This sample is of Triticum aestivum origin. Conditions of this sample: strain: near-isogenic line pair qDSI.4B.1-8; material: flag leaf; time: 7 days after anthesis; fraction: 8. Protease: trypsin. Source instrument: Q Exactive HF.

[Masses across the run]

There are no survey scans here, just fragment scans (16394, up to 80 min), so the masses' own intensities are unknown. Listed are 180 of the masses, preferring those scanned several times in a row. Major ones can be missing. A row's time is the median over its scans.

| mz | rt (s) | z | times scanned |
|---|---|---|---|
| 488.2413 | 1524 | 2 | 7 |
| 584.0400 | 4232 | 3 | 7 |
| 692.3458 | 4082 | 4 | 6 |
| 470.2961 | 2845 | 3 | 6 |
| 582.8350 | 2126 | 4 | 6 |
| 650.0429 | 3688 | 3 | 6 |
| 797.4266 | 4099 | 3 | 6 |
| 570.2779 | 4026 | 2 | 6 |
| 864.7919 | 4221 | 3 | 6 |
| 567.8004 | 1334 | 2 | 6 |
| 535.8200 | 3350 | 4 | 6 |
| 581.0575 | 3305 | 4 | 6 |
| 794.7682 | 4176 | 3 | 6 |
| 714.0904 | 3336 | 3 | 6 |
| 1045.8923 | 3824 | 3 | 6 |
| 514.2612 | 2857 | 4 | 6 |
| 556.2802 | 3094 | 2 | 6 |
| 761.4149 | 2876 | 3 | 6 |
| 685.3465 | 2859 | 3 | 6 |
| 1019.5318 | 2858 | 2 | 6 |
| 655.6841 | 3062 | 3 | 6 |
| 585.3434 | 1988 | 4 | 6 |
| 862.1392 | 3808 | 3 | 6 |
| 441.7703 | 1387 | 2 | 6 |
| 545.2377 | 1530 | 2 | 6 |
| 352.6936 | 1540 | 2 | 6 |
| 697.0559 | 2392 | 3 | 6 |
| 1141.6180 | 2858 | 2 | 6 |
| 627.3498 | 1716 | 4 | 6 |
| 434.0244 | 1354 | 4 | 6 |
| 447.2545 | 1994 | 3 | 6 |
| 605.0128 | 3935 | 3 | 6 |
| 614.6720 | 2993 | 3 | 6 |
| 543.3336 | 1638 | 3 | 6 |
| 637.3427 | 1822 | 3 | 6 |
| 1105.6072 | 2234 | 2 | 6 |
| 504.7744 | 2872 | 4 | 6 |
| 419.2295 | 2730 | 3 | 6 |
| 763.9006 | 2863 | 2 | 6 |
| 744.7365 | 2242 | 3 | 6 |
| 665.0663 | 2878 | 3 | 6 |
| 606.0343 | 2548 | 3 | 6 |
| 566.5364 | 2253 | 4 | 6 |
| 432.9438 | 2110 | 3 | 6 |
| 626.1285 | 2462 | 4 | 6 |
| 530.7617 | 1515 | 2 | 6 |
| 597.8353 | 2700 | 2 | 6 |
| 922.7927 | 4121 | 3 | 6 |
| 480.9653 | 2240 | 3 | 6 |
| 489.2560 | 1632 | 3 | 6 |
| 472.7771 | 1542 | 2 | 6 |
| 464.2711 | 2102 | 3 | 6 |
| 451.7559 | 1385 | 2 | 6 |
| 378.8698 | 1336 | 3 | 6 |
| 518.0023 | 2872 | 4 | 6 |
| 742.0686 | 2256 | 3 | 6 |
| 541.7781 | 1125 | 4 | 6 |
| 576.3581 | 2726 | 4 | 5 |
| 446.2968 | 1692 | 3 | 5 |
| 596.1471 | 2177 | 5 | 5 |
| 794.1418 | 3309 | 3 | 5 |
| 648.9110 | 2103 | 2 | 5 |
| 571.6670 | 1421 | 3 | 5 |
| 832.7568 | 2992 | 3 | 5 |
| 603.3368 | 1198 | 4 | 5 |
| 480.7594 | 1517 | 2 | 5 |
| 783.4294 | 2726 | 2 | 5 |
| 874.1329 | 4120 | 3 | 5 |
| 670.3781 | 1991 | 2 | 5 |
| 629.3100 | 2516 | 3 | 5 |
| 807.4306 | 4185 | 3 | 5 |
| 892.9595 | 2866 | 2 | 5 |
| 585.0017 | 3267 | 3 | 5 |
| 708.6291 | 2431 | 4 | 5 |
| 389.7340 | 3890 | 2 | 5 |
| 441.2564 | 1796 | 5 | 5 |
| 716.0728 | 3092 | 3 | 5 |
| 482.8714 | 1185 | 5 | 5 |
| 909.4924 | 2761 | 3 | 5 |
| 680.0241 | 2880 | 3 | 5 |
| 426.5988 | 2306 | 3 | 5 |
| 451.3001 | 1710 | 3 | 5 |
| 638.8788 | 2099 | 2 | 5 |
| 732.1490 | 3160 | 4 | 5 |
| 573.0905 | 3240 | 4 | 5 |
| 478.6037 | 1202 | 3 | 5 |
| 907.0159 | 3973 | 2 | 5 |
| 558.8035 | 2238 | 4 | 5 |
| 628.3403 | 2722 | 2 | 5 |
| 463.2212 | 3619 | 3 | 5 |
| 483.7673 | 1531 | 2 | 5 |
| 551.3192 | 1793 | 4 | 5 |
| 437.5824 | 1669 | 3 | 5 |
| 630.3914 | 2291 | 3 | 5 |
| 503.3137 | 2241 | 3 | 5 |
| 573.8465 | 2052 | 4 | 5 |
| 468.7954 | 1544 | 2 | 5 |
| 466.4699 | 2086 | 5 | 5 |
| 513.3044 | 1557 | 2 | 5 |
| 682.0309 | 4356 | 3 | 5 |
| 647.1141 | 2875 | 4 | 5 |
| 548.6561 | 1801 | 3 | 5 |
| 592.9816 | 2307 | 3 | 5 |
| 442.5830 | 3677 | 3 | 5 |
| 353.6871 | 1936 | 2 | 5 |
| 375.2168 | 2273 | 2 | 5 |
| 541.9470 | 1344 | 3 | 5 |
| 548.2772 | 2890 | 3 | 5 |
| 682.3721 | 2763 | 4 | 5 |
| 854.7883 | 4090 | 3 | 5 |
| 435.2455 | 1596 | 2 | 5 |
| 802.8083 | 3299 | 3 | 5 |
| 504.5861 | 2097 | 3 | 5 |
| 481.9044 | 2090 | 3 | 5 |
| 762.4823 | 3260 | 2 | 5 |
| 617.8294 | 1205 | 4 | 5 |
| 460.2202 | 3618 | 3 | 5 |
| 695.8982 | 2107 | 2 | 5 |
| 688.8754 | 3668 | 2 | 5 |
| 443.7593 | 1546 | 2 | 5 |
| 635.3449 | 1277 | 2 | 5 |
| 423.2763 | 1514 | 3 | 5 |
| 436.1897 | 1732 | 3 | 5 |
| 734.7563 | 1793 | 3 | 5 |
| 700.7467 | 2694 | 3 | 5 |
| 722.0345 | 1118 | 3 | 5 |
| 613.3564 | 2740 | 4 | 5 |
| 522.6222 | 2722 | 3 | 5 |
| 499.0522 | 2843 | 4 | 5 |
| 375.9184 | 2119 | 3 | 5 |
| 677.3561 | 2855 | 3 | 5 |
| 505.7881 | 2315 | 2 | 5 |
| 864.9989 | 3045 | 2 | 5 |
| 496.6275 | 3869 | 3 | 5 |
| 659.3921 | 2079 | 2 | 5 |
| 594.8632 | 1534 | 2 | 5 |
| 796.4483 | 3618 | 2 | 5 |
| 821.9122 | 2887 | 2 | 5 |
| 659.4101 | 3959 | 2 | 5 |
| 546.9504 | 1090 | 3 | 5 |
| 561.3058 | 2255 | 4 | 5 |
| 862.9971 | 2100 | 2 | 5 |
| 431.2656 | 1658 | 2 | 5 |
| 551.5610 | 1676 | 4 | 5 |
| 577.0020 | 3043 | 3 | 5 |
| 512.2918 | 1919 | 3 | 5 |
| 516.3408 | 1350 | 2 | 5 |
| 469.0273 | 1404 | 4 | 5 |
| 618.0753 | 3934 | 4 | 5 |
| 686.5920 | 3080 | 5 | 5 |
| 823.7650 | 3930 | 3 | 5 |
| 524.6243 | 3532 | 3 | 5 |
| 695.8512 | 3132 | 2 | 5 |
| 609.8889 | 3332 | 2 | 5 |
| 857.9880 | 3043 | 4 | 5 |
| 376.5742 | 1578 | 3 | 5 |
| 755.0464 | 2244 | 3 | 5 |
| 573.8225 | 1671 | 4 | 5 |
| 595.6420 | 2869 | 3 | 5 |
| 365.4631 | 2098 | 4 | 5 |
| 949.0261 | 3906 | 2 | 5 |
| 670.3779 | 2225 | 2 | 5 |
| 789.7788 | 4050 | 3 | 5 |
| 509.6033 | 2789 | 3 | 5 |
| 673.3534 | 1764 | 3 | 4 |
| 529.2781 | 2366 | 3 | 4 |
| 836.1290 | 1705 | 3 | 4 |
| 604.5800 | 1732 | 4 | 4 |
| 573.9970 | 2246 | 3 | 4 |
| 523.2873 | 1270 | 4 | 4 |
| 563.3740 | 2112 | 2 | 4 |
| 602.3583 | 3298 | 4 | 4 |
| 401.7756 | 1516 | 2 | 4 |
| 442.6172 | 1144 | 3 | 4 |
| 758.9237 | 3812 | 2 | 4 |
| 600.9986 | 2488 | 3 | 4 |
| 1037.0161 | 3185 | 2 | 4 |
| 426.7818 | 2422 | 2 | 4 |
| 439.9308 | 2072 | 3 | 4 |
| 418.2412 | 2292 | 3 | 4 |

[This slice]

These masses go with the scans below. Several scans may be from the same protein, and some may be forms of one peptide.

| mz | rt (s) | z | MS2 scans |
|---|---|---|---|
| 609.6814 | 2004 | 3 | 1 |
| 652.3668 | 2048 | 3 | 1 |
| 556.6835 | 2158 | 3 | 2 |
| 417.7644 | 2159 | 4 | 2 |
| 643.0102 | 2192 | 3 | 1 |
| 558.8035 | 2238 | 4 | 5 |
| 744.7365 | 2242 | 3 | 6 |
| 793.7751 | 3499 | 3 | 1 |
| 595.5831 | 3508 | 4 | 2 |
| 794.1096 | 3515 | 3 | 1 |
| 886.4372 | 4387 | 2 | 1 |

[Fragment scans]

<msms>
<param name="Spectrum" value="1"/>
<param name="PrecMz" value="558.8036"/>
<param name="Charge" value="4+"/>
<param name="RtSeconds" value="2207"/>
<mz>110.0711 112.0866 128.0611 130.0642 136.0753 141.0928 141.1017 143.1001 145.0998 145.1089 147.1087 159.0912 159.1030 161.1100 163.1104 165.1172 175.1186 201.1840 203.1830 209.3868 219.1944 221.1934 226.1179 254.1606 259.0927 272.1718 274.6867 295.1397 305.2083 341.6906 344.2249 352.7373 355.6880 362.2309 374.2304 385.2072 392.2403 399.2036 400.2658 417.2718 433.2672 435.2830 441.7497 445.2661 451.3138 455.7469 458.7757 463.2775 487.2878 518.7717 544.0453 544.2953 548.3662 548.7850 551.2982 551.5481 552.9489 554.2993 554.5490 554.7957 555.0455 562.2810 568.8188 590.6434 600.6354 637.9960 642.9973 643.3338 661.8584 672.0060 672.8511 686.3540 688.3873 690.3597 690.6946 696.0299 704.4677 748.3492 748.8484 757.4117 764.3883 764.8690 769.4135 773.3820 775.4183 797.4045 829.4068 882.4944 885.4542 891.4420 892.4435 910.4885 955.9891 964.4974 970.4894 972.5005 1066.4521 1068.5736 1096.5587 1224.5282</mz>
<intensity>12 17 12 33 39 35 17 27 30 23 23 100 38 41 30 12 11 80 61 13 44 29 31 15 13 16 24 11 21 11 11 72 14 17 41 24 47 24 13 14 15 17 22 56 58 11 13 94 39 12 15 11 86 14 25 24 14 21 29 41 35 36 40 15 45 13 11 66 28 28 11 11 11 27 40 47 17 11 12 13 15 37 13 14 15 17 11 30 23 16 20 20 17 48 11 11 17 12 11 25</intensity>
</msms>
Assignment: unknown

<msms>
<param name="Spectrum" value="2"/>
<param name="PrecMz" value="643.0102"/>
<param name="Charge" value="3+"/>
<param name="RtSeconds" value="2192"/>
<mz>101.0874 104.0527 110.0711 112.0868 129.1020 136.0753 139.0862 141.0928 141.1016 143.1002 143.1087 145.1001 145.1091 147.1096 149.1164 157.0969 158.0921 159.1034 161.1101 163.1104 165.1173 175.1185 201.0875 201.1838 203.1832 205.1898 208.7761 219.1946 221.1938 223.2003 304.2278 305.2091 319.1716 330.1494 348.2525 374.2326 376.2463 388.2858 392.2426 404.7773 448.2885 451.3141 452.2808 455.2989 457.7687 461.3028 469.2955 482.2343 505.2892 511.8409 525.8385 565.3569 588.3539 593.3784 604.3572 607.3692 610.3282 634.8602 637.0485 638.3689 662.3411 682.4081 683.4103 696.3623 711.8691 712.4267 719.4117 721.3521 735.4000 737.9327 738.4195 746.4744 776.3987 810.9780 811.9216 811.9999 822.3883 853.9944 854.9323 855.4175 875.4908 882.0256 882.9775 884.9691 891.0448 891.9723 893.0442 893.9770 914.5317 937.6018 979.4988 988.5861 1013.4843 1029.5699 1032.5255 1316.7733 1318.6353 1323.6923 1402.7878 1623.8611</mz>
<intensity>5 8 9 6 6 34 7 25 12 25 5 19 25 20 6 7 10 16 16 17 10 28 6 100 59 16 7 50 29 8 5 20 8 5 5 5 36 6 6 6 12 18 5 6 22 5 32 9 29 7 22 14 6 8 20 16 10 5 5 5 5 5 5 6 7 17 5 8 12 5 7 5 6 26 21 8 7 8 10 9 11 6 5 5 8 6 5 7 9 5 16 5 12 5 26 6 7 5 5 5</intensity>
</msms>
Assignment: [iTRAQ8plex]-AEVMYDK[iTRAQ8plex]YSGR [confident, 99%]
Peak annotations: y1 175.1185, y3 319.1716, y4 482.2343, y5 914.5317, y5^2+ 457.7687, y6 1029.5699, y8^2+ 662.3411, y9^2+ 711.8691, y10^2+ 776.3987, b1 376.2463, b2 505.2892, b3 604.3572, b4 735.4000, b6 1013.4843, y1-NH3 158.0921, a1 348.2525, Imm-M 104.0527, Imm-R-NH3 112.0868, Imm-Y 136.0753, intact tag 305.2091

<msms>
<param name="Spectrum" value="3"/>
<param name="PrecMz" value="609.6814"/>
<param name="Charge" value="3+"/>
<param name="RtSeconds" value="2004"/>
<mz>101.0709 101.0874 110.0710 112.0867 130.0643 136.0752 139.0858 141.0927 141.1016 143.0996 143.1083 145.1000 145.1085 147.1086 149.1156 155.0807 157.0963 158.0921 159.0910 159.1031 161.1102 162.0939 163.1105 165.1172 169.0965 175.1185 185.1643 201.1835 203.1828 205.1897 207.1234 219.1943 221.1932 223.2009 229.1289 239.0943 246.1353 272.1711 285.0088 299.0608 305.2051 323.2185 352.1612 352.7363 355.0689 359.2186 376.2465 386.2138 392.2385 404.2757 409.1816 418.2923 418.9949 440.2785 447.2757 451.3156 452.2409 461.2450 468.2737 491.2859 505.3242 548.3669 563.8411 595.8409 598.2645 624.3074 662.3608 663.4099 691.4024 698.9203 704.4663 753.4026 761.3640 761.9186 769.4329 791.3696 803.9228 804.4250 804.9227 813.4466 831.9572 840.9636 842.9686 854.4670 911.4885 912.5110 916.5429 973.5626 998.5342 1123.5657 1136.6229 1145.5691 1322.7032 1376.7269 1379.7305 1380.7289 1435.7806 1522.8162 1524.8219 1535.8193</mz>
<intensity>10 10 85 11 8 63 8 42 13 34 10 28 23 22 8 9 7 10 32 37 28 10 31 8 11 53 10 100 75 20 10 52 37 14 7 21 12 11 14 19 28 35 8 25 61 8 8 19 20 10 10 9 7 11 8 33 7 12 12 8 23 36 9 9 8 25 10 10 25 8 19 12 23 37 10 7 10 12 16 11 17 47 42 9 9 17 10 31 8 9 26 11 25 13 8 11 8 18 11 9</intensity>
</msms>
Assignment: [iTRAQ8plex]-SIWYGPDRPK[iTRAQ8plex] [confident, 99%]
Peak annotations: y1 451.3156, y2 548.3669, y3 704.4663, y3^2+ 352.7363, y5 916.5429, y6 973.5626, y7 1136.6229, y8 1322.7032, y9 1435.7806, b1 392.2385, b2 505.3242, b3 691.4024, b4 854.4670, b5 911.4885, b7 1123.5657, b9 1376.7269, a3 663.4099, Imm-R-NH3 112.0867, Imm-Y 136.0752, Imm-W 159.0910

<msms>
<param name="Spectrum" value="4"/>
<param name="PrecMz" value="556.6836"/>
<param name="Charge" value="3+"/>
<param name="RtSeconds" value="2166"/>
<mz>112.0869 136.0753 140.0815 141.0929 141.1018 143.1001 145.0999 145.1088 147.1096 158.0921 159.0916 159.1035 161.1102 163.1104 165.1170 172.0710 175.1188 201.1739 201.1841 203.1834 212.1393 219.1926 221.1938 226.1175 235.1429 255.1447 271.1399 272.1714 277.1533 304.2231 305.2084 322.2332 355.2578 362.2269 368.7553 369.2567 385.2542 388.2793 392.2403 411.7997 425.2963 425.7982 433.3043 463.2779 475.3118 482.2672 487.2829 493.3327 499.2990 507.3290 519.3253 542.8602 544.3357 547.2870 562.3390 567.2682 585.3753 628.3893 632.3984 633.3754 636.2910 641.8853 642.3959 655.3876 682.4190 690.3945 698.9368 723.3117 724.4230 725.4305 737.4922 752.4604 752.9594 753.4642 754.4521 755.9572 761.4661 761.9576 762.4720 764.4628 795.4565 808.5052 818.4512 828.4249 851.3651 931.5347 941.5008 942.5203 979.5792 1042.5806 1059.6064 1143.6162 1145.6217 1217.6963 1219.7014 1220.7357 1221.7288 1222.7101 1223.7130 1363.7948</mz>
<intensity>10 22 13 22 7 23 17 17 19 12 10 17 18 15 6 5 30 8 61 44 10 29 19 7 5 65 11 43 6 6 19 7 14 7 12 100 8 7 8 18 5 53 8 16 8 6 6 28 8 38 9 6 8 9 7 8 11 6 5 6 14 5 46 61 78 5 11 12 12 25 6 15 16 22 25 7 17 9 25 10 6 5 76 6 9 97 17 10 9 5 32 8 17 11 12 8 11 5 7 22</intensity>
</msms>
Assignment: [iTRAQ8plex]-K[iTRAQ8plex]LYVGNIPR [confident, 99%]
Peak annotations: y1 175.1188, y2 272.1714, y3 385.2542, y4 499.2990, y6 655.3876, y7 818.4512, y8 931.5347, b1^2+ 369.2567, b2^2+ 425.7982, b3^2+ 507.3290, b5^2+ 585.3753, b6^2+ 642.3959, b7^2+ 698.9368, y1-NH3 158.0921, y2-NH3 255.1447, y4-NH3 482.2672, internal VGN 271.1399, Imm-R-NH3 112.0869, Imm-Y 136.0753

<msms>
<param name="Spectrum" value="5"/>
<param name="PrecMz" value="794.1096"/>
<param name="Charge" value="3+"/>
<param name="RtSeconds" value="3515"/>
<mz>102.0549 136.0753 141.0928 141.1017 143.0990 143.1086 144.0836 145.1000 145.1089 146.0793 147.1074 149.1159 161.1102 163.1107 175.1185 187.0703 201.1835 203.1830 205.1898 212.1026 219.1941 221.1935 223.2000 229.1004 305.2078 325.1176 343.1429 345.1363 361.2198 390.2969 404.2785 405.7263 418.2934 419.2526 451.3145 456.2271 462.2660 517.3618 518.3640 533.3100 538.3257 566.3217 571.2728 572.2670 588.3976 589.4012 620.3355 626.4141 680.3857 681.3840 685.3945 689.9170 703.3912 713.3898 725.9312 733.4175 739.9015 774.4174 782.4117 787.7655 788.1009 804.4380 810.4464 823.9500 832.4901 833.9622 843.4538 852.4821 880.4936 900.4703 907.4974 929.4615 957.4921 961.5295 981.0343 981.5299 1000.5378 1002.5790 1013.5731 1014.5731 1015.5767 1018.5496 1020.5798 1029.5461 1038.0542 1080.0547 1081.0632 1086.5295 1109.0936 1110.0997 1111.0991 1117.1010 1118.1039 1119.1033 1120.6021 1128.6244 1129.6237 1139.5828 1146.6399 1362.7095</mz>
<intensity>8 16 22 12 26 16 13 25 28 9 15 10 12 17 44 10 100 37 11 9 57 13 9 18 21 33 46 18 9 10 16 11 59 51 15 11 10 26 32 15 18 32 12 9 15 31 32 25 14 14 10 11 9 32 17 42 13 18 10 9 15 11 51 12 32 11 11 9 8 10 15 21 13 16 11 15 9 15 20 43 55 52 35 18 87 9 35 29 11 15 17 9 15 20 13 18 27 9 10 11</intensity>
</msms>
Assignment: [iTRAQ8plex]-NFFSEK[iTRAQ8plex]GEVLSATVSR with an M+1 precursor [confident, 99%]
Peak annotations: y1 175.1185, y3 361.2198, y4 462.2660, y6 620.3355, y7 733.4175, y8 832.4901, y9 961.5295, y10 1018.5496, y11^2+ 725.9312, y13^2+ 833.9622, y14^2+ 907.4974, y15^2+ 981.0343, b1 419.2526, b2 566.3217, b3 713.3898, b5 929.4615, b6^2+ 681.3840, b8^2+ 774.4174, b9^2+ 823.9500, b10^2+ 880.4936, y10-H2O 1000.5378, b4-H2O 782.4117, a2 538.3257, a3 685.3945, parent-H2O^3+ 787.7655, parent-NH3^3+ 788.1009, Imm-E 102.0549, y15^2+ isotope 981.5299

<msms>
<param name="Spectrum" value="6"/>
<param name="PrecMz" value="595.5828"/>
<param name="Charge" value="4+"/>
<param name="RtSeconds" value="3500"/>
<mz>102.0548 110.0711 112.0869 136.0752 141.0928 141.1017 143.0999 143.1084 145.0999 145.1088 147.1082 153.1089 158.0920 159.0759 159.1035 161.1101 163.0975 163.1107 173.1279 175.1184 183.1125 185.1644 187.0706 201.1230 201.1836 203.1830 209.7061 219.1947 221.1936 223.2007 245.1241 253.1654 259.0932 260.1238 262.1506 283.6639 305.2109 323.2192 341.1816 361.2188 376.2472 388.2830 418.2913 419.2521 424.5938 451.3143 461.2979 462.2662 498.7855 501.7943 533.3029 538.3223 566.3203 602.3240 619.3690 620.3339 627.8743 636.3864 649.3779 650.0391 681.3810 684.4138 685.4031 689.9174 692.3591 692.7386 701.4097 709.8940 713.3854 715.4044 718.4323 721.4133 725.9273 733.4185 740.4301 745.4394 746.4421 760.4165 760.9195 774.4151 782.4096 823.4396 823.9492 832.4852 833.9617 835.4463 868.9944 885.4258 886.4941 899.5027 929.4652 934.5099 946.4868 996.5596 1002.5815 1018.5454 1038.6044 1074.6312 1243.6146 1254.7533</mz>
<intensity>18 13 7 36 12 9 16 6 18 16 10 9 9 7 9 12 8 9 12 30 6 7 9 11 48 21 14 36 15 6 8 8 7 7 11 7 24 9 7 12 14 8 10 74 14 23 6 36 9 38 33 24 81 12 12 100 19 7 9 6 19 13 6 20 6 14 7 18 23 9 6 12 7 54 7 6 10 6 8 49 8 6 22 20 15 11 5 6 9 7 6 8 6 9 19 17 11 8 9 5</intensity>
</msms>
Assignment: [iTRAQ8plex]-NFFSEK[iTRAQ8plex]GEVLSATVSR [confident, 99%]
Peak annotations: y1 175.1184, y2 262.1506, y3 361.2188, y4 462.2662, y5 533.3029, y6 620.3339, y7 733.4185, y8 832.4852, y10 1018.5454, y11^2+ 725.9273, y13^2+ 833.9617, b1 419.2521, b2 566.3203, b3 713.3854, b5 929.4652, b6^2+ 681.3810, b7^2+ 709.8940, b8^2+ 774.4151, b9^2+ 823.9492, y1-NH3 158.0920, y2-NH3 245.1241, y6-H2O 602.3240, y7-H2O 715.4044, b4-H2O 782.4096, a2 538.3223, a3 685.4031, internal SA 159.0759, internal LS-CO 173.1279, internal LS-H2O 183.1125, internal GE 187.0706, internal LS 201.1230, internal SAT 260.1238, internal EK[iTRAQ8plex]G 619.3690, internal SEK[iTRAQ8plex] 649.3779, internal K[iTRAQ8plex]GEV 718.4323, Imm-E 102.0548, Imm-R-NH3 112.0869, intact tag 305.2109

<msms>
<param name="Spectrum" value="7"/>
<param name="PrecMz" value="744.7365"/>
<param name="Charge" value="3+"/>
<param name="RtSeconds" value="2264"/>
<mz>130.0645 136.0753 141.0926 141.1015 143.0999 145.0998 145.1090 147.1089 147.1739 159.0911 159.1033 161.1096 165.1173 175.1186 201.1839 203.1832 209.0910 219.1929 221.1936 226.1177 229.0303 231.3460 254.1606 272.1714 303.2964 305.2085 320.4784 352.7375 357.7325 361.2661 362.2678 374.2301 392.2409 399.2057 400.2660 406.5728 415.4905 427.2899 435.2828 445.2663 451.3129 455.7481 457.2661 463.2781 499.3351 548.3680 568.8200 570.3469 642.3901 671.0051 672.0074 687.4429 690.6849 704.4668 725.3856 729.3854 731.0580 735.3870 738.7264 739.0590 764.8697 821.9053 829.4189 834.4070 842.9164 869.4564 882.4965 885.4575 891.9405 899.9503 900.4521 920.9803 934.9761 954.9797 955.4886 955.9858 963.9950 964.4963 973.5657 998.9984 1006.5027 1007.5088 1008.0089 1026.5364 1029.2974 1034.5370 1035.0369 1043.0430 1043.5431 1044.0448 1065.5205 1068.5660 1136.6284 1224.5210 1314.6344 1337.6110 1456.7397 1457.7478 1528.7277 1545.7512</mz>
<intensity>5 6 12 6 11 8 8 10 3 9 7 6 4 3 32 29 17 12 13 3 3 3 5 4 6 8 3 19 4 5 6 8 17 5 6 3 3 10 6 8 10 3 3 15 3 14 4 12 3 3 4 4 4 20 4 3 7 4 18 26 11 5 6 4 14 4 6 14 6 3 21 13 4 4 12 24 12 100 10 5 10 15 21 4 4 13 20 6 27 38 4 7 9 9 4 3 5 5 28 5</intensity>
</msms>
Assignment: unassigned

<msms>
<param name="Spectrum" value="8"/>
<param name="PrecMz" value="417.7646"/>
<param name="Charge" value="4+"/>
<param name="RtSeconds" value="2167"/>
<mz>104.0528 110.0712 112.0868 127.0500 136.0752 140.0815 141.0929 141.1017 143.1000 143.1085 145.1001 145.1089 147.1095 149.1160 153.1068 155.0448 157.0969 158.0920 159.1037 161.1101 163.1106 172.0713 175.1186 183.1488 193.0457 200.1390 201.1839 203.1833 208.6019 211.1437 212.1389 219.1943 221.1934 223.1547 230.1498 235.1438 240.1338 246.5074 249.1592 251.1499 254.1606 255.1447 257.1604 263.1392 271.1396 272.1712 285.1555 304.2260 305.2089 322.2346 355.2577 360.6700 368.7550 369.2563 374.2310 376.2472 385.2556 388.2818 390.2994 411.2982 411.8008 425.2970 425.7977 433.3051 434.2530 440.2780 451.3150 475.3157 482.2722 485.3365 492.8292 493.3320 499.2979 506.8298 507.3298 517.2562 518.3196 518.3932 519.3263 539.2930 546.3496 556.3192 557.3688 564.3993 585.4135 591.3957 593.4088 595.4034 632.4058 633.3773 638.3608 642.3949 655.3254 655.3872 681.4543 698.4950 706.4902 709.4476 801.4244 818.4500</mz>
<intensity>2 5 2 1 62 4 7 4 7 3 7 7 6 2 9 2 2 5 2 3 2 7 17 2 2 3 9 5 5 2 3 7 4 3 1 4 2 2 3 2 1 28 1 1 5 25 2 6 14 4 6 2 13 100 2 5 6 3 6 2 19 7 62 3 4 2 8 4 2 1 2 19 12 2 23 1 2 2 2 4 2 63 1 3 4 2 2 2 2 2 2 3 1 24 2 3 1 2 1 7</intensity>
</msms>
The same neutral mass as scan 4, in a different charge state and at about the same time. Shared peaks include that scan's b3^2+, b6^2+, y1, y2, y3, y4, y6 and y7.
Assignment: [iTRAQ8plex]-K[iTRAQ8plex]LYVGNIPR [confident, 99%]
Peak annotations: y1 175.1186, y2 272.1712, y3 385.2556, y4 499.2979, y5 556.3192, y6 655.3872, y7 818.4500, b1^2+ 369.2563, b2^2+ 425.7977, b3^2+ 507.3298, b6^2+ 642.3949, y1-NH3 158.0920, y2-H2O 254.1606, y2-NH3 255.1447, y4-NH3 482.2722, y5-NH3 539.2930, y6-NH3 638.3608, y7-NH3 801.4244, internal VG 157.0969, internal GN 172.0713, internal IP-CO 183.1488, internal IP 211.1437, internal YV-CO 235.1438, internal YV 263.1392, internal VGN 271.1396, internal GNI 285.1555, Imm-R-NH3 112.0868, Imm-Y 136.0752

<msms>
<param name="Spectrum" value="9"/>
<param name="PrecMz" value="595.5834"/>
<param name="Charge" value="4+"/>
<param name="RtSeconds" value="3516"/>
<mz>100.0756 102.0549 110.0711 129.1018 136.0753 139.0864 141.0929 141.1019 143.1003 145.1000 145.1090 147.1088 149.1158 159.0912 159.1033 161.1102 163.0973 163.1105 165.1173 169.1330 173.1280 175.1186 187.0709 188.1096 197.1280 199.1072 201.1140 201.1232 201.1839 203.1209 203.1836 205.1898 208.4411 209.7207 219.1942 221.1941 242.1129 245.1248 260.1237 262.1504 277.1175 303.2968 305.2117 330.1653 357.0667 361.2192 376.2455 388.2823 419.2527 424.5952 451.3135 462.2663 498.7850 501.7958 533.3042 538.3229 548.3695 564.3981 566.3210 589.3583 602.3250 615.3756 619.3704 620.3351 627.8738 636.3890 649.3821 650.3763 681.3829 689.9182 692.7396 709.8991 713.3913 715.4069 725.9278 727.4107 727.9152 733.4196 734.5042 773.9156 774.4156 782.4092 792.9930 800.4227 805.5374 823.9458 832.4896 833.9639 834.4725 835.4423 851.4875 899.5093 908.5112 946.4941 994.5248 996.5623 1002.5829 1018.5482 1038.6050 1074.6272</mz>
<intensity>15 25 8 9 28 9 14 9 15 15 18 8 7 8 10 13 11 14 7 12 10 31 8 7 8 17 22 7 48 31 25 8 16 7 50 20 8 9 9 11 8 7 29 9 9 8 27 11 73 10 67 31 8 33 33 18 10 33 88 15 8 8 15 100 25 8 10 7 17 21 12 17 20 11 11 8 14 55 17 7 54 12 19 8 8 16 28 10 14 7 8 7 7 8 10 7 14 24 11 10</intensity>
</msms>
The same precursor as scan 6 and at about the same time. Recurring here: that scan's y4, y5, y6, y7, y8, y10, y11^2+ and y13^2+.
Assignment: [iTRAQ8plex]-NFFSEK[iTRAQ8plex]GEVLSATVSR [confident, 99%]
Peak annotations: y1 175.1186, y2 262.1504, y3 361.2192, y4 462.2663, y5 533.3042, y6 620.3351, y7 733.4196, y8 832.4896, y10 1018.5482, y11^2+ 725.9278, y13^2+ 833.9639, b1 419.2527, b2 566.3210, b3 713.3913, b4 800.4227, b6^2+ 681.3829, b7^2+ 709.8991, b8^2+ 774.4156, b9^2+ 823.9458, y2-NH3 245.1248, y6-H2O 602.3250, y7-H2O 715.4069, b4-H2O 782.4092, a2 538.3229, internal SAT-H2O 242.1129, internal SAT 260.1237, internal EK[iTRAQ8plex]G 619.3704, internal SEK[iTRAQ8plex] 649.3821, Imm-E 102.0549, intact tag 305.2117, y13^2+ isotope 834.4725

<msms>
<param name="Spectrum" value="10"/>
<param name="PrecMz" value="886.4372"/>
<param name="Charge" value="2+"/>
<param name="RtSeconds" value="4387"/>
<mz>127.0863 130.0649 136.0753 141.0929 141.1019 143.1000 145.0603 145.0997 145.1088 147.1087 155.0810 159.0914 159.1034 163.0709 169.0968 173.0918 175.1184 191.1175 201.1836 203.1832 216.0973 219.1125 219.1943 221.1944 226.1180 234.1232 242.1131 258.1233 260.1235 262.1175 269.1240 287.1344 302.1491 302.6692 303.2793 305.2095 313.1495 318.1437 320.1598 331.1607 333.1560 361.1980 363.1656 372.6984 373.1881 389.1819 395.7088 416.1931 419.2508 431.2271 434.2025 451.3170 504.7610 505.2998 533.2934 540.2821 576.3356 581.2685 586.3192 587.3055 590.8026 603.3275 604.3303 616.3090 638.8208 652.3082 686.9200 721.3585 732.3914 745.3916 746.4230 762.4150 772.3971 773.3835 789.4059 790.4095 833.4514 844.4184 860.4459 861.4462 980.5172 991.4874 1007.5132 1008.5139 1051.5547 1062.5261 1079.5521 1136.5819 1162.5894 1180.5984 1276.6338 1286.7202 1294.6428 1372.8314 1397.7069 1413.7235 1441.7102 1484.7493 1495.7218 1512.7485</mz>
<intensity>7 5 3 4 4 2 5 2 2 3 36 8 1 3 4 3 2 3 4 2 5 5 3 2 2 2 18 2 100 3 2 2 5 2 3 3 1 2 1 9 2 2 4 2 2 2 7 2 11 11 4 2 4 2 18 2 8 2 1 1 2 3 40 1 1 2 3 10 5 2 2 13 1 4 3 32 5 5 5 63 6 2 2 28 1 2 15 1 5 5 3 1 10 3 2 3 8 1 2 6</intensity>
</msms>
Assignment: [iTRAQ8plex]-NNAWAFATNFAPGS [confident, 99%]
Peak annotations: y2 163.0709, y3 260.1235, y4 331.1607, b1 419.2508, b2 533.2934, b3 604.3303, b4 790.4095, b5 861.4462, b6 1008.5139, b7 1079.5521, b8 1180.5984, b9 1294.6428, b10 1441.7102, b11 1512.7485, y2-H2O 145.0603, y3-H2O 242.1131, y4-H2O 313.1495, b3-H2O 586.3192, b3-NH3 587.3055, b4-H2O 772.3971, b4-NH3 773.3835, b5-NH3 844.4184, b6-NH3 991.4874, b7-NH3 1062.5261, b8-H2O 1162.5894, b9-H2O 1276.6338, b11-NH3 1495.7218, a2 505.2998, a3 576.3356, a4 762.4150, a5 833.4514, a6 980.5172, a7 1051.5547, a11 1484.7493, internal PG-CO 127.0863, internal AP-CO 141.1019, internal PG 155.0810, internal AP 169.0968, internal AT 173.0918, internal AF-CO 191.1175, internal TN 216.0973, internal AF 219.1125, internal APG 226.1180, internal NF-CO 234.1232, internal AW 258.1233, internal NF 262.1175, internal ATN-H2O 269.1240, internal ATN 287.1344, internal FAT-H2O 302.1491, internal FAT 320.1598, internal NFA 333.1560, internal TNF 363.1656, internal FAPG 373.1881, internal FATN 434.2025, Imm-W 159.0914, intact tag 305.2095

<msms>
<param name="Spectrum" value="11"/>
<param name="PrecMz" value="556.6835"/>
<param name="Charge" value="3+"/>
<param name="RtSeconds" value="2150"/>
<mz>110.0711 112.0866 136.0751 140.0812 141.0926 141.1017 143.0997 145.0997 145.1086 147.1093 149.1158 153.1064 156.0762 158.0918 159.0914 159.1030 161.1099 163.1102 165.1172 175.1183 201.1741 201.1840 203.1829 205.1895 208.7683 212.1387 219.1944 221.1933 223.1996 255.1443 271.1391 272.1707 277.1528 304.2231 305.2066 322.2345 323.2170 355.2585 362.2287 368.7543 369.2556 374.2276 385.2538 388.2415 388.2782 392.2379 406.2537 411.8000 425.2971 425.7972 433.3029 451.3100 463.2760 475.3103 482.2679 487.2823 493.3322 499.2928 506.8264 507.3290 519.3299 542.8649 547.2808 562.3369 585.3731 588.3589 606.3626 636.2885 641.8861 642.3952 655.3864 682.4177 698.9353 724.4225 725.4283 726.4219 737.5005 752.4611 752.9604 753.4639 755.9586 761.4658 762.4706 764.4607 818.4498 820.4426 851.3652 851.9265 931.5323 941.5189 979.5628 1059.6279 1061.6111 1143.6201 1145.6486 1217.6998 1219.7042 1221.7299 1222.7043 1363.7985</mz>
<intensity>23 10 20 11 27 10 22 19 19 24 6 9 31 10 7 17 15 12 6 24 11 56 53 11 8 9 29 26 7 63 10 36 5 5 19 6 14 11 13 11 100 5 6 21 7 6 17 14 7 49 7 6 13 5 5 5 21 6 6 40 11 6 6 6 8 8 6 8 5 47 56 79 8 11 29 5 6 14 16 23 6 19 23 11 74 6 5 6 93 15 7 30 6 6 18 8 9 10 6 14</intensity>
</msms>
The same precursor as scan 4 and at about the same time. The peaks in common include scan 4's b7^2+, y1, y2, y3, y4, y6, y7 and y8.
Assignment: [iTRAQ8plex]-K[iTRAQ8plex]LYVGNIPR [confident, 99%]
Peak annotations: y1 175.1183, y2 272.1707, y3 385.2538, y4 499.2928, y6 655.3864, y7 818.4498, y8 931.5323, b1 737.5005, b1^2+ 369.2556, b2^2+ 425.7972, b3^2+ 507.3290, b5^2+ 585.3731, b6^2+ 642.3952, b7^2+ 698.9353, y1-NH3 158.0918, y2-NH3 255.1443, y4-NH3 482.2679, internal VGN 271.1391, Imm-R-NH3 112.0866, Imm-Y 136.0751

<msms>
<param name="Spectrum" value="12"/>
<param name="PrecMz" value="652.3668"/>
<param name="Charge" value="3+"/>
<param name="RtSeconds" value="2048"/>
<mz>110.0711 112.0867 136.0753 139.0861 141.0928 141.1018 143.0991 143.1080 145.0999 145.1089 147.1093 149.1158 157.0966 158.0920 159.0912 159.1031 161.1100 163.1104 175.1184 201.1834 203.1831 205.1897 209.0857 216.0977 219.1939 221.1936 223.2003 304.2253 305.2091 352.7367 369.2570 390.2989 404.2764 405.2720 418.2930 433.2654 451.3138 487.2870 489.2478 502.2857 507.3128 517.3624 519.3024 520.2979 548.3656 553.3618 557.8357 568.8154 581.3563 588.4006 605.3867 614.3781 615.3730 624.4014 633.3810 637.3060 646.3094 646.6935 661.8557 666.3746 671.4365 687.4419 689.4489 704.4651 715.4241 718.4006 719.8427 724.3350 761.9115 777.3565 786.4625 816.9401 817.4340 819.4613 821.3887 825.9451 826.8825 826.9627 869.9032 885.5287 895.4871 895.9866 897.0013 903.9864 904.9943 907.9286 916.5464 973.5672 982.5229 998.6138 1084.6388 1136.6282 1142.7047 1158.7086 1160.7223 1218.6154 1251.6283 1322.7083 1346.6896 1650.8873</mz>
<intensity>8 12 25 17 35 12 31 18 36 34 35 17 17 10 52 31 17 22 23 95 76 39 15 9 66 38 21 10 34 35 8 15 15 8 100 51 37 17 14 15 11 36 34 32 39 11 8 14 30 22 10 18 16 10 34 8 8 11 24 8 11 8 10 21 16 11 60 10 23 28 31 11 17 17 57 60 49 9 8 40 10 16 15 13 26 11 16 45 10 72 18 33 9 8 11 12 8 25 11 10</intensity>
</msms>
Compared with scan 3, this peptide measures about 128.06 Da heavier. Recurring here: that scan's y1, y2, y3, y3^2+, y5, y6, y7 and y8. Shifted by that mass: that scan's b1 to 520.2979 (b2 here), b2 to 633.3810 (b3 here), b3 to 819.4613 (b4 here), b4 to 982.5229 (b5 here), b7 to 1251.6283 (b8 here).
Assignment: [iTRAQ8plex]-QSIWYGPDRPK[iTRAQ8plex] [confident, 99%]
Peak annotations: y1 451.3138, y2 548.3656, y3 704.4651, y3^2+ 352.7367, y5 916.5464, y6 973.5672, y6^2+ 487.2870, y7 1136.6282, y7^2+ 568.8154, y8 1322.7083, y8^2+ 661.8557, y9^2+ 718.4006, y10^2+ 761.9115, b1 433.2654, b2 520.2979, b3 633.3810, b4 819.4613, b5 982.5229, b8 1251.6283, y3-NH3 687.4419, b2-H2O 502.2857, b3-H2O 615.3730, a1 405.2720, a3 605.3867, parent-NH3^3+ 646.6935, Imm-R-NH3 112.0867, Imm-Y 136.0753, Imm-W 159.0912, intact tag 305.2091

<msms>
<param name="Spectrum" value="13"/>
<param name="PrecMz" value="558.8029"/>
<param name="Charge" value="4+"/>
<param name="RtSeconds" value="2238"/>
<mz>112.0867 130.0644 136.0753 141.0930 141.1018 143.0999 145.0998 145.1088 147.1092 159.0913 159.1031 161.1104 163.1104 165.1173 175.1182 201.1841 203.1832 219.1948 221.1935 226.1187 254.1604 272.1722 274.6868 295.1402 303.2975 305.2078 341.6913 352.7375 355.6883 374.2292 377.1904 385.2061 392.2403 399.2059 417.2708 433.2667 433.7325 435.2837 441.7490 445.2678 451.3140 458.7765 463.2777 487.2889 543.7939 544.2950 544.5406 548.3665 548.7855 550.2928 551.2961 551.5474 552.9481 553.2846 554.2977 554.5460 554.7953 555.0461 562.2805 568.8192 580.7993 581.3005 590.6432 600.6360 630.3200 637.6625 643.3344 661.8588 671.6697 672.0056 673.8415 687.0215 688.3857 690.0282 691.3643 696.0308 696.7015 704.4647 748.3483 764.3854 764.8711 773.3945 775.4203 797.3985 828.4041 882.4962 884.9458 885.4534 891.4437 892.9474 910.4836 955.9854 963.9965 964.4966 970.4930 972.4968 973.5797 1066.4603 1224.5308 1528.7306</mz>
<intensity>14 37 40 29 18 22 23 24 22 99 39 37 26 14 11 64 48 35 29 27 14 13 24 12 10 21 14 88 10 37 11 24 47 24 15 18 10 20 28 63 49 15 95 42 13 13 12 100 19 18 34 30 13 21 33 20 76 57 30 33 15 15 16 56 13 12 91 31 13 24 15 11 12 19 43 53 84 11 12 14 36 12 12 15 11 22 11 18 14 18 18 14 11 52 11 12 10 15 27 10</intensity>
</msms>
Assignment: none found

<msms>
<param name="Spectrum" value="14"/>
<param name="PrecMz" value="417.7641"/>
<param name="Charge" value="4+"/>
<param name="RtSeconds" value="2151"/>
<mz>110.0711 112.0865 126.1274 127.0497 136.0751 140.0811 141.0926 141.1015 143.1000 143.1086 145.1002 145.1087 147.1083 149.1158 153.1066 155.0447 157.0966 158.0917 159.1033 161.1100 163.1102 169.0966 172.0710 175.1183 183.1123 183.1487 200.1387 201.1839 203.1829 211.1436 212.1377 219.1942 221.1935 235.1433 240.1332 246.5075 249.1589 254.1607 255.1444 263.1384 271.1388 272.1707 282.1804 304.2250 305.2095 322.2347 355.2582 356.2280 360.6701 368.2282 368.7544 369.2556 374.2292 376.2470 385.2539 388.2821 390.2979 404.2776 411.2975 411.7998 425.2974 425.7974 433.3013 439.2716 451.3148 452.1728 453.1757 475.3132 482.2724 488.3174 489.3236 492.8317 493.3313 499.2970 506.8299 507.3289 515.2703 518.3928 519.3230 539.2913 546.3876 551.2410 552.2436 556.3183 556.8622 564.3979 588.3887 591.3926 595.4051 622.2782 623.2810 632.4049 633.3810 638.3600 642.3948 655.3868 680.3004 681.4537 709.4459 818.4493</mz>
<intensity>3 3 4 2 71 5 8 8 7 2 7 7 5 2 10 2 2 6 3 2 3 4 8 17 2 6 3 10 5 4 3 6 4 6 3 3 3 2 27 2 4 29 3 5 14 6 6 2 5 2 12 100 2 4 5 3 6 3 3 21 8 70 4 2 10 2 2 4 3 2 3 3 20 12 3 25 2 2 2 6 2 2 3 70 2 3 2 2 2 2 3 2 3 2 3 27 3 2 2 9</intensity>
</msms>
The same neutral mass as scan 11, at another charge and at about the same time. The peaks in common include that scan's b3^2+, b6^2+, y1, y2, y3, y4, y6 and y7.
Assignment: [iTRAQ8plex]-K[iTRAQ8plex]LYVGNIPR [confident, 99%]
Peak annotations: y1 175.1183, y2 272.1707, y3 385.2539, y4 499.2970, y5 556.3183, y6 655.3868, y7 818.4493, b1^2+ 369.2556, b2^2+ 425.7974, b3^2+ 507.3289, b4^2+ 556.8622, b6^2+ 642.3948, y1-NH3 158.0917, y2-H2O 254.1607, y2-NH3 255.1444, y3-NH3 368.2282, y4-NH3 482.2724, y5-NH3 539.2913, y6-NH3 638.3600, internal VG 157.0966, internal GN 172.0710, internal IP-CO 183.1487, internal IP 211.1436, internal YV-CO 235.1433, internal YV 263.1384, internal VGN 271.1388, Imm-R-NH3 112.0865, Imm-Y 136.0751, intact tag 305.2095

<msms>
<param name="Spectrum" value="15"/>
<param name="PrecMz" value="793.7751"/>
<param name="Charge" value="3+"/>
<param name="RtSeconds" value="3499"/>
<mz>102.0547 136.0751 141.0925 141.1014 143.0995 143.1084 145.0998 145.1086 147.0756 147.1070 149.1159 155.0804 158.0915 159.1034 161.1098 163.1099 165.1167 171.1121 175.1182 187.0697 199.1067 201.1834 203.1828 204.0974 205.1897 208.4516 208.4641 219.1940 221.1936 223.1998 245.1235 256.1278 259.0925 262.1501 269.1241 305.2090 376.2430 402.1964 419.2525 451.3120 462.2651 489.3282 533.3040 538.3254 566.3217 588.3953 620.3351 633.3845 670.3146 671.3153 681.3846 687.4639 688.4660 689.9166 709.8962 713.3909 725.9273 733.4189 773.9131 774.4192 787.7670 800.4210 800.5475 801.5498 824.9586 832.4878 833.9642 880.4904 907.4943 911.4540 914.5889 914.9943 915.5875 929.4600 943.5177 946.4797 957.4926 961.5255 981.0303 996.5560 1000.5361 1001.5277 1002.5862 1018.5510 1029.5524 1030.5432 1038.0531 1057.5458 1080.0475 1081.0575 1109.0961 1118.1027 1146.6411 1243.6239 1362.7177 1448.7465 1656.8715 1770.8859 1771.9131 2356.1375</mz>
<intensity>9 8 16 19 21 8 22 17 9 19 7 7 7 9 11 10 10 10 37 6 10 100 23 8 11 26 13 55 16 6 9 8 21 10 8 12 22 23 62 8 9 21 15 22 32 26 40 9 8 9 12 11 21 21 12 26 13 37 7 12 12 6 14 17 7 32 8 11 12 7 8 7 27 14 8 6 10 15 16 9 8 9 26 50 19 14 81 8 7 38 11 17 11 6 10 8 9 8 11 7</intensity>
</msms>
The same neutral mass as scan 9, in a different charge state and at about the same time. Recurring here: that scan's y4, y5, y6, y7, y8, y10, y11^2+ and y13^2+.
Assignment: [iTRAQ8plex]-NFFSEK[iTRAQ8plex]GEVLSATVSR [confident, 99%]
Peak annotations: y1 175.1182, y2 262.1501, y4 462.2651, y5 533.3040, y6 620.3351, y7 733.4189, y8 832.4878, y9 961.5255, y10 1018.5510, y11^2+ 725.9273, y13^2+ 833.9642, y14^2+ 907.4943, y15^2+ 981.0303, b1 419.2525, b2 566.3217, b3 713.3909, b4 800.4210, b5 929.4600, b6^2+ 681.3846, b7^2+ 709.8962, b8^2+ 774.4192, b10^2+ 880.4904, y1-NH3 158.0915, y2-NH3 245.1235, y9-H2O 943.5177, y10-H2O 1000.5361, y10-NH3 1001.5277, y13-H2O^2+ 824.9586, b5-H2O 911.4540, b11-H2O^2+ 914.9943, a2 538.3254, parent-H2O^3+ 787.7670, Imm-E 102.0547, intact tag 305.2090

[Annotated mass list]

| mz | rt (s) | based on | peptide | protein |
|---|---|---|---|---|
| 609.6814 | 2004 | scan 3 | [iTRAQ8plex]-SIWYGPDRPK[iTRAQ8plex] | Chlorophyll a-b binding protein, chloroplastic (W5F8Z5) |
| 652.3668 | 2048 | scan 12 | [iTRAQ8plex]-QSIWYGPDRPK[iTRAQ8plex] | Chlorophyll a-b binding protein, chloroplastic (W5F8Z5) |
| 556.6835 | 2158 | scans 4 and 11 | [iTRAQ8plex]-K[iTRAQ8plex]LYVGNIPR | Small ribosomal subunit protein cS22 (A0A9R1H4G7) |
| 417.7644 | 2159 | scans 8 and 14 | [iTRAQ8plex]-K[iTRAQ8plex]LYVGNIPR | Small ribosomal subunit protein cS22 (A0A9R1H4G7) |
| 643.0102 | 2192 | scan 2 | [iTRAQ8plex]-AEVMYDK[iTRAQ8plex]YSGR | Small ribosomal subunit protein cS22 (A0A9R1H4G7) |
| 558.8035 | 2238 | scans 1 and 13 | unassigned | - |
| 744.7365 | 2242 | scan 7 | unassigned | - |
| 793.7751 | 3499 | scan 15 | [iTRAQ8plex]-NFFSEK[iTRAQ8plex]GEVLSATVSR | Small ribosomal subunit protein cS22 (A0A9R1H4G7) |
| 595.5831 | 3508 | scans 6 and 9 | [iTRAQ8plex]-NFFSEK[iTRAQ8plex]GEVLSATVSR | Small ribosomal subunit protein cS22 (A0A9R1H4G7) |
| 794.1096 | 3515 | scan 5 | [iTRAQ8plex]-NFFSEK[iTRAQ8plex]GEVLSATVSR with an M+1 precursor | Small ribosomal subunit protein cS22 (A0A9R1H4G7) |
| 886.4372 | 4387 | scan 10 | [iTRAQ8plex]-NNAWAFATNFAPGS | Chlorophyll a-b binding protein, chloroplastic (W5F8Z5) |

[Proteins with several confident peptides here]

- Scans 2, 4, 5, 6, 8, 9, 11, 14 and 15: 3 peptides of Small ribosomal subunit protein cS22 (CFC21_065505, A0A9R1H4G7). These scans cover residues 70-78, 98-108 and 186-201 of its 244 residues.
- Scans 3, 10 and 12: 3 peptides of Chlorophyll a-b binding protein, chloroplastic (LOC123104562, W5F8Z5). These scans cover residues 44-54 and 250-263 of its 263 residues.